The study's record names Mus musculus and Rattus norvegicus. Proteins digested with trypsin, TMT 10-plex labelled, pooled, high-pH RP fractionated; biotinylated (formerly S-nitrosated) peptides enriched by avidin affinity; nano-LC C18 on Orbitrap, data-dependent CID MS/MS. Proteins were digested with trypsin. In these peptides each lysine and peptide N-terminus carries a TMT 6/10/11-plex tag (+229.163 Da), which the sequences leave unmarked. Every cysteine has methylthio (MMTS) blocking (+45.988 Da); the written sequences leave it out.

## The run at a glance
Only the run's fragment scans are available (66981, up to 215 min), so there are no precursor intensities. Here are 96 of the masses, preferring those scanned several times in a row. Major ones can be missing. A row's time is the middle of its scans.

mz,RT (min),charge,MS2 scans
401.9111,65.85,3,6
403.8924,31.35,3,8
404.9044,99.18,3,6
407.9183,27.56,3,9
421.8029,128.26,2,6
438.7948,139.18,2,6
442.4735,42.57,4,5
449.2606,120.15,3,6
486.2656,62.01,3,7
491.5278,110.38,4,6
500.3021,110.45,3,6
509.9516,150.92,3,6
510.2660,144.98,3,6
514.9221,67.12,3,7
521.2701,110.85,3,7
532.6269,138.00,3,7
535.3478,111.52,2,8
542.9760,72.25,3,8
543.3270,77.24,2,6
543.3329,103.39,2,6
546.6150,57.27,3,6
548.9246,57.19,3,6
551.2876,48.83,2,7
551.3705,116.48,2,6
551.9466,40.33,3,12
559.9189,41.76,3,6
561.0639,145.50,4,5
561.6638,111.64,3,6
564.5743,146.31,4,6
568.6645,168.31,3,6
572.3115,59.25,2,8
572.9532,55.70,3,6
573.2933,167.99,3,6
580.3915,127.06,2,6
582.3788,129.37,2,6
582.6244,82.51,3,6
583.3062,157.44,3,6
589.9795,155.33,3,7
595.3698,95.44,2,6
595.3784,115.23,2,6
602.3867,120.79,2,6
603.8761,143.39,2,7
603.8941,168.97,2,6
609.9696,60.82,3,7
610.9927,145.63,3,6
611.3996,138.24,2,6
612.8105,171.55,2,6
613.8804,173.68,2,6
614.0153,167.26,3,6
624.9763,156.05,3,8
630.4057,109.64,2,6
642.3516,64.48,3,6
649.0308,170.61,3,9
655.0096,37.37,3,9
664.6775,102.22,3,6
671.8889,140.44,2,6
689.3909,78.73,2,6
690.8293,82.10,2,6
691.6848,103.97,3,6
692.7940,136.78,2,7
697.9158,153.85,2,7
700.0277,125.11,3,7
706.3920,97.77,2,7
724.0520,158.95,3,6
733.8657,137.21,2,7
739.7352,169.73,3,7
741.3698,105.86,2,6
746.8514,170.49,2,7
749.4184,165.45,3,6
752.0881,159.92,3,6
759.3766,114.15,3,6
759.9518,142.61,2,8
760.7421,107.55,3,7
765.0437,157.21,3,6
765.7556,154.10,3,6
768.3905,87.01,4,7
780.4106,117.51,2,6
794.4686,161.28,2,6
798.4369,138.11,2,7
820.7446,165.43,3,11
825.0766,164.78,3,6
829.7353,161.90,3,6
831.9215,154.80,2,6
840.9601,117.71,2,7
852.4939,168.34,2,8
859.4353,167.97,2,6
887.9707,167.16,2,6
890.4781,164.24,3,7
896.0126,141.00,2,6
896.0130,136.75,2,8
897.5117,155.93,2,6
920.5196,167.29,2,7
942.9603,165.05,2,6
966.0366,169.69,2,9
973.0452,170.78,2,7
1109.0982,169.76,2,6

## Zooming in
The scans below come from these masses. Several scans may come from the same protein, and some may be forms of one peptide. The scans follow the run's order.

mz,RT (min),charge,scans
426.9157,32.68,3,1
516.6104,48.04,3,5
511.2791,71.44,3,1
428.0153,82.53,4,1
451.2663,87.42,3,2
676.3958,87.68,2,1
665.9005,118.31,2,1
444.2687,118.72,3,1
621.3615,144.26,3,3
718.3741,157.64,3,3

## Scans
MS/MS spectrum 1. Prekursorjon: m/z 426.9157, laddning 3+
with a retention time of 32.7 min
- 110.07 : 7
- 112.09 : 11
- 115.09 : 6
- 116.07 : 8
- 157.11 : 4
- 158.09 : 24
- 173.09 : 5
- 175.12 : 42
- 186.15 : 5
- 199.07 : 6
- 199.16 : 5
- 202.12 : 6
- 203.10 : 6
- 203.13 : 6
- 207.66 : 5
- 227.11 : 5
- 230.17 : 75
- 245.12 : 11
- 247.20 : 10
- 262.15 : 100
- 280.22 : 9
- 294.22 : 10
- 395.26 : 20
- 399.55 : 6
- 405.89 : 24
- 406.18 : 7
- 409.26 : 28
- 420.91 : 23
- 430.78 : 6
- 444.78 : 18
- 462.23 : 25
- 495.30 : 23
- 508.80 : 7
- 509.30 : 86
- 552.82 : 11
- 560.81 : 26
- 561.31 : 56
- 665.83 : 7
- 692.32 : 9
Fragment assignments:
- y1 +R, 175.12
- y2 +S, 262.15
- y4 +AE, 462.23
- y6 +TE, 692.32
- b1^2 +K, 294.22
- b3^2 +TE, 409.26
- b4^2 +A, 444.78
- b5^2 +E, 509.30
- b6^2 +S, 552.82
- y1-H2O, 157.11
- y1-NH3, 158.09
- y2-NH3, 245.12
- p-H2O^3, 420.91
- R-NH3 immonium, 112.09
- tag ion, 230.17
Proposed peptide: KTEAESR
Probability correct: 95%

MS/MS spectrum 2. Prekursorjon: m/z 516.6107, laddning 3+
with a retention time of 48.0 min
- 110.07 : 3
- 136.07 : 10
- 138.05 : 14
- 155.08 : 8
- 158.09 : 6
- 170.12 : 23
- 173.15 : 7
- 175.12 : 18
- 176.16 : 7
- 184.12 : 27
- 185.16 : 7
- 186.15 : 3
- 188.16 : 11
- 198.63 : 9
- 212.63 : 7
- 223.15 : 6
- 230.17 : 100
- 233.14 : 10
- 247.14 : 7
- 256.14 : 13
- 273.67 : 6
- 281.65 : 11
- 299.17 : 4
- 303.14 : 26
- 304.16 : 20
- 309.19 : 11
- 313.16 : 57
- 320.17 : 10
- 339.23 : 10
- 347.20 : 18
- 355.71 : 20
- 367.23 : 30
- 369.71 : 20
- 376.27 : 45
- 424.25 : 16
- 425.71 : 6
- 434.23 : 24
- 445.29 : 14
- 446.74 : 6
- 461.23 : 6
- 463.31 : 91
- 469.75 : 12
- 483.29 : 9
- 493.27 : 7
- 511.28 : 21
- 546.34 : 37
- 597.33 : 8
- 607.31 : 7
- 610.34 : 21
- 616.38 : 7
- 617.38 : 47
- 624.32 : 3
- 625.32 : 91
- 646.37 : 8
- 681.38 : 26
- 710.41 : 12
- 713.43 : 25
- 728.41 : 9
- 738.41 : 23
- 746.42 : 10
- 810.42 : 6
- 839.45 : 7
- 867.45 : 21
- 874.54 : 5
Fragment assignments:
- y1 +K, 376.27
- y2 +S, 463.31
- y3 +M[+15.9949], 610.34
- y4 +A, 681.38
- y5 +E, 810.42
- b1 +H, 367.23
- b1^2, 184.12
- b2 +G, 424.25
- b2^2, 212.63
- b3 +S, 511.28
- b3^2, 256.14
- b4 +N, 625.32
- b4^2, 313.16
- b5 +L, 738.41
- b5^2, 369.71
- b6 +E, 867.45
- b6^2, 434.23
- b7^2 +A, 469.75
- y2-H2O, 445.29
- y2-H2O^2, 223.15
- y3-CH4SO, 546.34
- y4-CH4SO, 617.38
- y5-CH4SO, 746.42
- b3-H2O, 493.27
- b3-H2O^2, 247.14
- b4-H2O, 607.31
- b4-H2O^2, 304.16
- b6-NH3^2, 425.71
- b7-NH3^2, 461.23
- a1, 339.23
- a3, 483.29
- a4, 597.33
- a5, 710.41
- a6, 839.45
- H immonium, 110.07
- tag ion, 230.17
Proposed peptide: HGSNLEAM[+15.9949]SK
Probability correct: 99%

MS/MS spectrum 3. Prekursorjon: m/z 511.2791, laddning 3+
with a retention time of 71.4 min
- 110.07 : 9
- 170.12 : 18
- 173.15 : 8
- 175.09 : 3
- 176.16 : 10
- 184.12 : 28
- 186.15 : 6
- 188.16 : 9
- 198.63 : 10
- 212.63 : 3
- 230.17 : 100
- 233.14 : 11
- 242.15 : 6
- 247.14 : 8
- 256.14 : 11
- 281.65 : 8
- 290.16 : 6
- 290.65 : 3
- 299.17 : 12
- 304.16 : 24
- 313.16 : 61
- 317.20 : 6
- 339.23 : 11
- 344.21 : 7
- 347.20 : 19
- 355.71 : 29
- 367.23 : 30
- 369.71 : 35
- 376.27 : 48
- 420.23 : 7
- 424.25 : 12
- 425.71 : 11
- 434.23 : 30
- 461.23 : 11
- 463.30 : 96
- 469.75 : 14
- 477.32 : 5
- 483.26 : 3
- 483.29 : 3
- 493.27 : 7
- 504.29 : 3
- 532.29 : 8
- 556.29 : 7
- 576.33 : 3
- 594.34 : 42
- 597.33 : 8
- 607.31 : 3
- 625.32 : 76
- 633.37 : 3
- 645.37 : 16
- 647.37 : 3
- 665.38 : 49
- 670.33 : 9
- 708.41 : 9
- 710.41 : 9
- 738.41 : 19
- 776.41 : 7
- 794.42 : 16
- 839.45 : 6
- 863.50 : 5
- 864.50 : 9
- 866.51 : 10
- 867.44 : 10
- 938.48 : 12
Against scan 2, this peptide measures about 15.99 Da lighter. The peaks in common include scan 2's b4, b4^2, b5, b5^2, b6^2, b7^2, y1 and y2. Moved by the same mass: scan 2's y3 to 594.34, y4 to 665.38, y5 to 794.42.
Fragment assignments:
- y1 +K, 376.27
- y2 +S, 463.30
- y3 +M, 594.34
- y4 +A, 665.38
- y5 +E, 794.42
- b1 +H, 367.23
- b1^2, 184.12
- b2 +G, 424.25
- b2^2, 212.63
- b3^2 +S, 256.14
- b4 +N, 625.32
- b4^2, 313.16
- b5 +L, 738.41
- b5^2, 369.71
- b6^2 +E, 434.23
- b7 +A, 938.48
- b7^2, 469.75
- y3-H2O, 576.33
- y4-H2O, 647.37
- y5-H2O, 776.41
- b3-H2O, 493.27
- b3-H2O^2, 247.14
- b4-H2O, 607.31
- b4-H2O^2, 304.16
- b6-NH3^2, 425.71
- b7-NH3^2, 461.23
- a1, 339.23
- a3, 483.29
- a4, 597.33
- a5, 710.41
- H immonium, 110.07
- tag ion, 230.17
Proposed peptide: HGSNLEAMSK
Probability correct: 99%

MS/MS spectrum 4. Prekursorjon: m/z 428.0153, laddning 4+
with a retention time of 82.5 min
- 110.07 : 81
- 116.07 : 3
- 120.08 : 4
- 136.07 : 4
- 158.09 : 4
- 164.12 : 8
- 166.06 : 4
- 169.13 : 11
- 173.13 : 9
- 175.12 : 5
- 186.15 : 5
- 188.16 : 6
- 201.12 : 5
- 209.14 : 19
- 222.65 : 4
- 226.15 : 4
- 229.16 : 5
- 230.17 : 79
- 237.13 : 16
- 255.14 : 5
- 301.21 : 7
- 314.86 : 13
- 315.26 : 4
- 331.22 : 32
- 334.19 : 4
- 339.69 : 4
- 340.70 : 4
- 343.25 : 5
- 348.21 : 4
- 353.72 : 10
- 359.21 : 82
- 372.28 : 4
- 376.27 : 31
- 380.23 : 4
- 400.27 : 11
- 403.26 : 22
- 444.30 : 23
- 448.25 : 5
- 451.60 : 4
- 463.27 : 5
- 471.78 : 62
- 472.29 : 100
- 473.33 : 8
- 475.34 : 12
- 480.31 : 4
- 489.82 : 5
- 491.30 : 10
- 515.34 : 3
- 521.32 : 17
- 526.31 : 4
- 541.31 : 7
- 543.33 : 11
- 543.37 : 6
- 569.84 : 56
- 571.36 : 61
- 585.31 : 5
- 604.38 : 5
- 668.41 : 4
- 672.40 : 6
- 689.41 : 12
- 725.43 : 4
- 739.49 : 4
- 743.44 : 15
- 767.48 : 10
Fragment assignments:
- y1 +K, 376.27
- y4^2 +SSR, 353.72
- y5^2 +V, 403.26
- y6^2 +H, 471.78
- y6^3, 314.86
- y7^2 +V, 521.32
- y8^2 +P, 569.84
- y8^3, 380.23
- b1 +E, 359.21
- b2 +I, 472.29
- b3 +V, 571.36
- b4 +P, 668.41
- b5 +V, 767.48
- y4-NH3, 689.41
- y6-NH3^2, 463.27
- a1, 331.22
- a2, 444.30
- a3, 543.37
- a5, 739.49
- VH-CO internal, 209.14
- VH internal, 237.13
- PVH internal, 334.19
- H immonium, 110.07
- tag ion, 230.17
Proposed peptide: EIVPVHVSSRK
Probability correct: 99%

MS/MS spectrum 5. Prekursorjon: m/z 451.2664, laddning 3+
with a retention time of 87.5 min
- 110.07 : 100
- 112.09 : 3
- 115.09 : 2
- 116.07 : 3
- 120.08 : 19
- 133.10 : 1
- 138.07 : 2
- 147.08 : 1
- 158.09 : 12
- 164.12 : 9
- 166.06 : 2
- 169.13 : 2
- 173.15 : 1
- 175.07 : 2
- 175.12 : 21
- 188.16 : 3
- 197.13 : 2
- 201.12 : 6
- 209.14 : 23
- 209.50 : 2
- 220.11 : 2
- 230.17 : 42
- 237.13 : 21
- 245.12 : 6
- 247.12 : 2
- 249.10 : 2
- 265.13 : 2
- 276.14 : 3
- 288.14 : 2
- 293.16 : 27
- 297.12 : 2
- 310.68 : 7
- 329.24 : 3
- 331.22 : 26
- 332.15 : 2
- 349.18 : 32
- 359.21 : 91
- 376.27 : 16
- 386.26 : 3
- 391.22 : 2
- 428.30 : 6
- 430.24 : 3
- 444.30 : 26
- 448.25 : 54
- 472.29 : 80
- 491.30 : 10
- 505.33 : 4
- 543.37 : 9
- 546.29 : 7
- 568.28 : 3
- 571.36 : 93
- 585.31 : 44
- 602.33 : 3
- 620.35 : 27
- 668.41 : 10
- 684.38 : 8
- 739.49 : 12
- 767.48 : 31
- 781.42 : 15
Relative to scan 4, this peptide measures about 357.25 Da lighter. The peaks in common include that scan's b1, b2, b3, b4 and b5. Moved by the same mass, divided by the ion's charge: scan 4's y6^2 to 293.16 (y5^2 here), y8^2 to 391.22 (y7^2 here).
Fragment assignments:
- y1 +R, 175.12
- y3 +SS, 349.18
- y4 +V, 448.25
- y5 +H, 585.31
- y5^2, 293.16
- y6 +V, 684.38
- y7 +P, 781.42
- y7^2, 391.22
- b1 +E, 359.21
- b2 +I, 472.29
- b3 +V, 571.36
- b4 +P, 668.41
- b5 +V, 767.48
- y1-NH3, 158.09
- y2-NH3, 245.12
- y3-NH3, 332.15
- y4-H2O, 430.24
- y5-NH3, 568.28
- a1, 331.22
- a2, 444.30
- a3, 543.37
- a5, 739.49
- SS-CO internal, 147.08
- VP-CO internal, 169.13
- SS internal, 175.07
- VP internal, 197.13
- VH-CO internal, 209.14
- VH internal, 237.13
- H immonium, 110.07
- R-NH3 immonium, 112.09
- tag ion, 230.17
Proposed peptide: EIVPVHVSSR
Probability correct: 99%

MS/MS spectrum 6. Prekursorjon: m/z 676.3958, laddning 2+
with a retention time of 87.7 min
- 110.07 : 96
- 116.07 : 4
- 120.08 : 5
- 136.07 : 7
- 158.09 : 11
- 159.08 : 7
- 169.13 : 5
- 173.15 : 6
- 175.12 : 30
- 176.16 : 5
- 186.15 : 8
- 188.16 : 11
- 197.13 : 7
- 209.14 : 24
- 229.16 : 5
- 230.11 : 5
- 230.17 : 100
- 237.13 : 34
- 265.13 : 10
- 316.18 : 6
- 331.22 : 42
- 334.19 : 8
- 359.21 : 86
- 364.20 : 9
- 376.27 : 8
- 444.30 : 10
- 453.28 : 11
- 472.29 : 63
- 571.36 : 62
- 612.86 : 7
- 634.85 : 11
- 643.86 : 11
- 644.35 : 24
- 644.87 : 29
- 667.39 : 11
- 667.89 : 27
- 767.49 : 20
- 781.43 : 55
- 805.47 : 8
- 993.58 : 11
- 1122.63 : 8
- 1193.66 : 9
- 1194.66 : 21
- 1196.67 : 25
The same neutral mass as scan 5, at another charge and at about the same time. Recurring here: that scan's b1, b2, b3, b5, y1 and y7.
Fragment assignments:
- y1 +R, 175.12
- y7, 781.43
- y9 +IV, 993.58
- b1 +E, 359.21
- b2 +I, 472.29
- b3 +V, 571.36
- b5 +PV, 767.49
- y1-NH3, 158.09
- a1, 331.22
- a2, 444.30
- p-H2O^2, 667.39
- p-NH3^2, 667.89
- VP-CO internal, 169.13
- VP internal, 197.13
- VH-CO internal, 209.14
- VH internal, 237.13
- PVH internal, 334.19
- H immonium, 110.07
- tag ion, 230.17
Proposed peptide: EIVPVHVSSR
Probability correct: 95%

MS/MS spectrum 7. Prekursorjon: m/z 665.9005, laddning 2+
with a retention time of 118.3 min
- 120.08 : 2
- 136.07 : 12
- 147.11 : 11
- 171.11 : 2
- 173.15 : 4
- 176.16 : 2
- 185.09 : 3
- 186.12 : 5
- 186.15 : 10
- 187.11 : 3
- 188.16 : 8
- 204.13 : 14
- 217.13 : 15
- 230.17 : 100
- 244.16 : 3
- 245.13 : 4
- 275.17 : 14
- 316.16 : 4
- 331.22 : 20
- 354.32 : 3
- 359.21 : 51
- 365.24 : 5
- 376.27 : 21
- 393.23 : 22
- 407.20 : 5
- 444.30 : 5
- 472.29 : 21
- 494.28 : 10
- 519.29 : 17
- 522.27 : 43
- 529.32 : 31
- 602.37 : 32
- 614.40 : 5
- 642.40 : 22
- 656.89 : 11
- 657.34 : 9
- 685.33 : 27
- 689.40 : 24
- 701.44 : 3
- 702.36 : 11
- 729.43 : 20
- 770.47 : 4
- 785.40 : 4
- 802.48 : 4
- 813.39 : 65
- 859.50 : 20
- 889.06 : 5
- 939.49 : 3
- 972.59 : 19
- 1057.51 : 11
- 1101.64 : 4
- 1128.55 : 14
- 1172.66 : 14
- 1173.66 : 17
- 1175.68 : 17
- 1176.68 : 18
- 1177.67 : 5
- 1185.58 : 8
Fragment assignments:
- y1 +K, 376.27
- y3 +PE, 602.37
- y4 +S, 689.40
- y5 +L, 802.48
- y6 +G, 859.50
- y7 +L, 972.59
- b1 +E, 359.21
- b2 +L, 472.29
- b3 +G, 529.32
- b4 +L, 642.40
- b5 +S, 729.43
- y5-NH3^2, 393.23
- a1, 331.22
- a2, 444.30
- a4, 614.40
- a5, 701.44
- p-H2O^2, 656.89
- tag ion, 230.17
Proposed peptide: ELGLSPEK
Probability correct: 99%

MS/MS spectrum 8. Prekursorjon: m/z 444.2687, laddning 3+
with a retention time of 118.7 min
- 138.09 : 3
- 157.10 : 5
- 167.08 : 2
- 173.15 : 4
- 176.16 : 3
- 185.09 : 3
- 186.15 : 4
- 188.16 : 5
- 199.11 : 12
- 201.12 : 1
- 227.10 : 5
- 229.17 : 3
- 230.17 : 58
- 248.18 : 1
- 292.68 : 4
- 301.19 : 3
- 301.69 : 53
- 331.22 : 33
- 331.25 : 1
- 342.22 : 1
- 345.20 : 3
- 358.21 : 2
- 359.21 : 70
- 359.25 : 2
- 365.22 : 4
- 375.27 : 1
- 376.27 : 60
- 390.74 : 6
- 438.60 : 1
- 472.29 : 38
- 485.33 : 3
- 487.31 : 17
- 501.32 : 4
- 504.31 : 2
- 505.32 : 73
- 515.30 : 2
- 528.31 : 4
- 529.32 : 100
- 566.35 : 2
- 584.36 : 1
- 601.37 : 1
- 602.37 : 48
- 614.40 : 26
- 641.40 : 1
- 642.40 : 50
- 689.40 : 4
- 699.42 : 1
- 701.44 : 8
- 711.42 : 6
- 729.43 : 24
Same neutral mass as scan 7, in a different charge state and at about the same time. Shared peaks include scan 7's b1, b2, b3, b4, b5, y1, y3 and y4.
Fragment assignments:
- y1 +K, 376.27
- y2 +E, 505.32
- y3 +P, 602.37
- y3^2, 301.69
- y4 +S, 689.40
- y4^2, 345.20
- b1 +E, 359.21
- b2 +L, 472.29
- b3 +G, 529.32
- b4 +L, 642.40
- b5 +S, 729.43
- y1-NH3, 359.25
- y2-H2O, 487.31
- y3-H2O, 584.36
- y3-H2O^2, 292.68
- b5-H2O, 711.42
- a1, 331.22
- a3, 501.32
- a4, 614.40
- a5, 701.44
- SP-CO internal, 157.10
- SP-H2O internal, 167.08
- SP internal, 185.09
- PE-CO internal, 199.11
- LS internal, 201.12
- PE internal, 227.10
- tag ion, 230.17
Proposed peptide: ELGLSPEK
Probability correct: 99%

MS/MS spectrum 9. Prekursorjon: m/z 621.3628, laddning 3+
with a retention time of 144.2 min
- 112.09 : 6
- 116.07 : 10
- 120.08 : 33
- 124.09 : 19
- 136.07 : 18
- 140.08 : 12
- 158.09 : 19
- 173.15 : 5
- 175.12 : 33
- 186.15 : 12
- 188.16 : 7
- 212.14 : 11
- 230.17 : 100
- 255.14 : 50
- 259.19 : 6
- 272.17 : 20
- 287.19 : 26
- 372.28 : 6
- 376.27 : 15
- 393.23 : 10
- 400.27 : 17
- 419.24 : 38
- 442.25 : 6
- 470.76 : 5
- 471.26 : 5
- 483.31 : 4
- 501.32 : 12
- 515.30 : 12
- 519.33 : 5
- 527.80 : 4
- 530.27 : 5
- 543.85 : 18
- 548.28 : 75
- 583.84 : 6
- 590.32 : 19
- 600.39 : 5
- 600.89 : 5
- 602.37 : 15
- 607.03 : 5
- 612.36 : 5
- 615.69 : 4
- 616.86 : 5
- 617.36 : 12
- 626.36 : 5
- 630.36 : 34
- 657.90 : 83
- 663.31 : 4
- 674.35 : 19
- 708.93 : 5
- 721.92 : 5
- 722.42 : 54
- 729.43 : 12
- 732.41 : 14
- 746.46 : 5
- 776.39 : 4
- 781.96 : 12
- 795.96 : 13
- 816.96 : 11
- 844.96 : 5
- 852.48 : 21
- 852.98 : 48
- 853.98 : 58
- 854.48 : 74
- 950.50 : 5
Fragment assignments:
- y1 +R, 175.12
- y2 +P, 272.17
- y3 +F, 419.24
- y4 +E, 548.28
- y5 +D, 663.31
- y6 +I, 776.39
- y8^2 +VK, 616.86
- b1 +G, 287.19
- b2 +L, 400.27
- b3 +T, 501.32
- b4 +E, 630.36
- b5 +V, 729.43
- b6^2 +K, 543.85
- b7^2 +I, 600.39
- b8^2 +D, 657.90
- b9^2 +E, 722.42
- b10^2 +F, 795.96
- y1-NH3, 158.09
- y2-NH3, 255.14
- y4-H2O, 530.27
- b3-H2O, 483.31
- b4-H2O, 612.36
- a1, 259.19
- a2, 372.28
- a4, 602.37
- p-NH3^3, 615.69
- R-NH3 immonium, 112.09
- F immonium, 120.08
- tag ion, 230.17
- b7^2 13C, 600.89
Proposed peptide: GLTEVKIDEFPR
Probability correct: 99%

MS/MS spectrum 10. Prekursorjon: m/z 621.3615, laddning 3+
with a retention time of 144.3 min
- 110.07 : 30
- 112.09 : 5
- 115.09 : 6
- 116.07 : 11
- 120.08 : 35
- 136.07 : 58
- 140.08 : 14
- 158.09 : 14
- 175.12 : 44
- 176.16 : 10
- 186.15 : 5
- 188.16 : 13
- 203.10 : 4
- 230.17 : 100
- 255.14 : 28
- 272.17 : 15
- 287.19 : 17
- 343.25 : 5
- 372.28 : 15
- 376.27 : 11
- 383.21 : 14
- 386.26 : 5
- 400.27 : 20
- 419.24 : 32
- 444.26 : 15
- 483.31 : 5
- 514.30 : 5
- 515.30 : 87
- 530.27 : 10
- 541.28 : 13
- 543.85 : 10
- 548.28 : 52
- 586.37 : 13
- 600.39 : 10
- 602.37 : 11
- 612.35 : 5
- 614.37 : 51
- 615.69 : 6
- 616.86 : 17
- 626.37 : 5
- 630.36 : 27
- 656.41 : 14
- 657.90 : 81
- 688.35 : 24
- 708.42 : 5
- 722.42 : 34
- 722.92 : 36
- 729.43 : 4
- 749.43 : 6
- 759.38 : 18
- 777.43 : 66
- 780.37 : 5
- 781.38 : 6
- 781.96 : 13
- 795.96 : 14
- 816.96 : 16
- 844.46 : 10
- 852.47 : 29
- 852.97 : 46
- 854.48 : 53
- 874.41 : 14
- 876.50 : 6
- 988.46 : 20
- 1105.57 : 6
The same precursor as scan 9 and at about the same time. The peaks in common include scan 9's b8^2, b9^2, b10^2, y1, y2, y3, y4 and y8^2.
Fragment assignments:
- y1 +R, 175.12
- y2 +P, 272.17
- y3 +F, 419.24
- y4 +E, 548.28
- y8^2, 616.86
- b1 +G, 287.19
- b2 +L, 400.27
- b4 +TE, 630.36
- b5 +V, 729.43
- b6^2 +K, 543.85
- b7^2 +I, 600.39
- b8^2 +D, 657.90
- b9^2 +E, 722.42
- b10^2 +F, 795.96
- y1-NH3, 158.09
- y2-NH3, 255.14
- y4-H2O, 530.27
- b3-H2O, 483.31
- b4-H2O, 612.35
- a2, 372.28
- a4, 602.37
- p-NH3^3, 615.69
- EVK internal, 586.37
- R-NH3 immonium, 112.09
- F immonium, 120.08
- tag ion, 230.17
- b9^2 13C, 722.92
Proposed peptide: GLTEVKIDEFPR
Probability correct: 99%

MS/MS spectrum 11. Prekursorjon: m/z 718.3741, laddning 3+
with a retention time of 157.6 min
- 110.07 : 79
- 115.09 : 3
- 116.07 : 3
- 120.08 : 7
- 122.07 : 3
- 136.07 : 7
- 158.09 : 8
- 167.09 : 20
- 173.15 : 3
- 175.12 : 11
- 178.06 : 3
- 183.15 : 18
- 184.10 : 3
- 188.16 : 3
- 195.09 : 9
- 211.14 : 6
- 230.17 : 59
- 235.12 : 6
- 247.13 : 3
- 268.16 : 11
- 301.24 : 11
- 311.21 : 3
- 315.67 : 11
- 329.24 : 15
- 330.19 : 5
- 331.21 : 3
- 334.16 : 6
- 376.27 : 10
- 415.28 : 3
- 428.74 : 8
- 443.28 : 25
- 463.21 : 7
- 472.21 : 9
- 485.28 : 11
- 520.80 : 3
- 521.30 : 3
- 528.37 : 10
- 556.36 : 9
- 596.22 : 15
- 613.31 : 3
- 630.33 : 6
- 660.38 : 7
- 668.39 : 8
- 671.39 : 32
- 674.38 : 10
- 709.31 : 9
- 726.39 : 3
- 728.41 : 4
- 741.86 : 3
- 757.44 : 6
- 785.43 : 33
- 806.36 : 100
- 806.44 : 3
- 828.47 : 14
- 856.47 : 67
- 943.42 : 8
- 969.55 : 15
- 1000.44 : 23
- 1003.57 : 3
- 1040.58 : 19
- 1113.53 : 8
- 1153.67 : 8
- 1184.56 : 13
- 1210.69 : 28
Fragment assignments:
- y1 +R, 175.12
- y6, 596.22
- y7 +L, 709.31
- y8 +P, 806.36
- y9 +H, 943.42
- y9^2, 472.21
- y10 +G, 1000.44
- y11 +L, 1113.53
- y12 +A, 1184.56
- y16^2, 741.86
- b1 +V, 329.24
- b2 +N, 443.28
- b3 +I, 556.36
- b4 +D, 671.39
- b5 +G, 728.41
- b6 +G, 785.43
- b7 +A, 856.47
- b8 +I, 969.55
- b9 +A, 1040.58
- b10 +L, 1153.67
- b11 +G, 1210.69
- b12^2 +H, 674.38
- y1-NH3, 158.09
- y9-H2O^2, 463.21
- a1, 301.24
- a2, 415.28
- a3, 528.37
- a6, 757.44
- a7, 828.47
- GH-CO internal, 167.09
- PL-CO internal, 183.15
- GH internal, 195.09
- PL internal, 211.14
- HP internal, 235.12
- PLG internal, 268.16
- H immonium, 110.07
- tag ion, 230.17
Proposed peptide: VNIDGGAIALGHPLGASGCR
Probability correct: 99%

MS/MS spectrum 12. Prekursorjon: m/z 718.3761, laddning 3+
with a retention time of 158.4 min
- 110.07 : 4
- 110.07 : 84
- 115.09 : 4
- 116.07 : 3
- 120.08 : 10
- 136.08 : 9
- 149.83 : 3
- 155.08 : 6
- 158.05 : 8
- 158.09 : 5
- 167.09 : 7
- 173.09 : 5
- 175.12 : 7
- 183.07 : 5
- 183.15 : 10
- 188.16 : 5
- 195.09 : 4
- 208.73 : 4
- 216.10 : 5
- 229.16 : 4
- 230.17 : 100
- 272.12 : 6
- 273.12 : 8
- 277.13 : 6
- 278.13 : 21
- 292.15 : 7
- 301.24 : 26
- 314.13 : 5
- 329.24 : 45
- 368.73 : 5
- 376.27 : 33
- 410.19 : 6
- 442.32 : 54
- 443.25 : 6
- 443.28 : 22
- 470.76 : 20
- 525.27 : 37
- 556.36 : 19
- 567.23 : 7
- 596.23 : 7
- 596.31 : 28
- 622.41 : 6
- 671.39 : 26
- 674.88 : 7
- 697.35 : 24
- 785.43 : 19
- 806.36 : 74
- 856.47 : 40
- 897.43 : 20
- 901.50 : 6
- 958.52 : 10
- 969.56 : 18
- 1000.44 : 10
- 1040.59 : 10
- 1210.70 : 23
The same precursor as scan 11. Recurring here: that scan's b7, b8, b9, b11, y1, y6, y8 and y10.
Fragment assignments:
- y1 +R, 175.12
- y6, 596.23
- y8 +PL, 806.36
- y10 +GH, 1000.44
- b1 +V, 329.24
- b2 +N, 443.28
- b3 +I, 556.36
- b4 +D, 671.39
- b6 +GG, 785.43
- b7 +A, 856.47
- b8 +I, 969.56
- b9 +A, 1040.59
- b11 +LG, 1210.70
- y1-NH3, 158.09
- a1, 301.24
- GH-CO internal, 167.09
- GH internal, 195.09
- GAS internal, 216.10
- GASG internal, 273.12
- H immonium, 110.07
- tag ion, 230.17
Proposed peptide: VNIDGGAIALGHPLGASGCR
Probability correct: 99%

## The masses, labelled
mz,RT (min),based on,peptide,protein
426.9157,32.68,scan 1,KTEAESR,Acat2
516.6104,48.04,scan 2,HGSNLEAM[+15.9949]SK,Acat2
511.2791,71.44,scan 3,HGSNLEAMSK,Acat2
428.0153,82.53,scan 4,EIVPVHVSSRK,Acat2
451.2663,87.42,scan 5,EIVPVHVSSR,Acat2
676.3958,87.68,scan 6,EIVPVHVSSR,Acat2
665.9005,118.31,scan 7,ELGLSPEK,Acat2
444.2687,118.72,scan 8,ELGLSPEK,Acat2
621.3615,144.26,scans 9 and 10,GLTEVKIDEFPR,Acat2
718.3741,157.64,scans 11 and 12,VNIDGGAIALGHPLGASGCR,Acat2

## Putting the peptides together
- Scans 1, 2, 3, 4, 5, 6, 7, 8, 9, 10, 11 and 12: 7 peptides of Acetyl-CoA acetyltransferase, cytosolic (Acat2, Q5XI22, Rattus norvegicus). These scans cover residues 201-233, 266-272 and 334-361 of its 397 residues.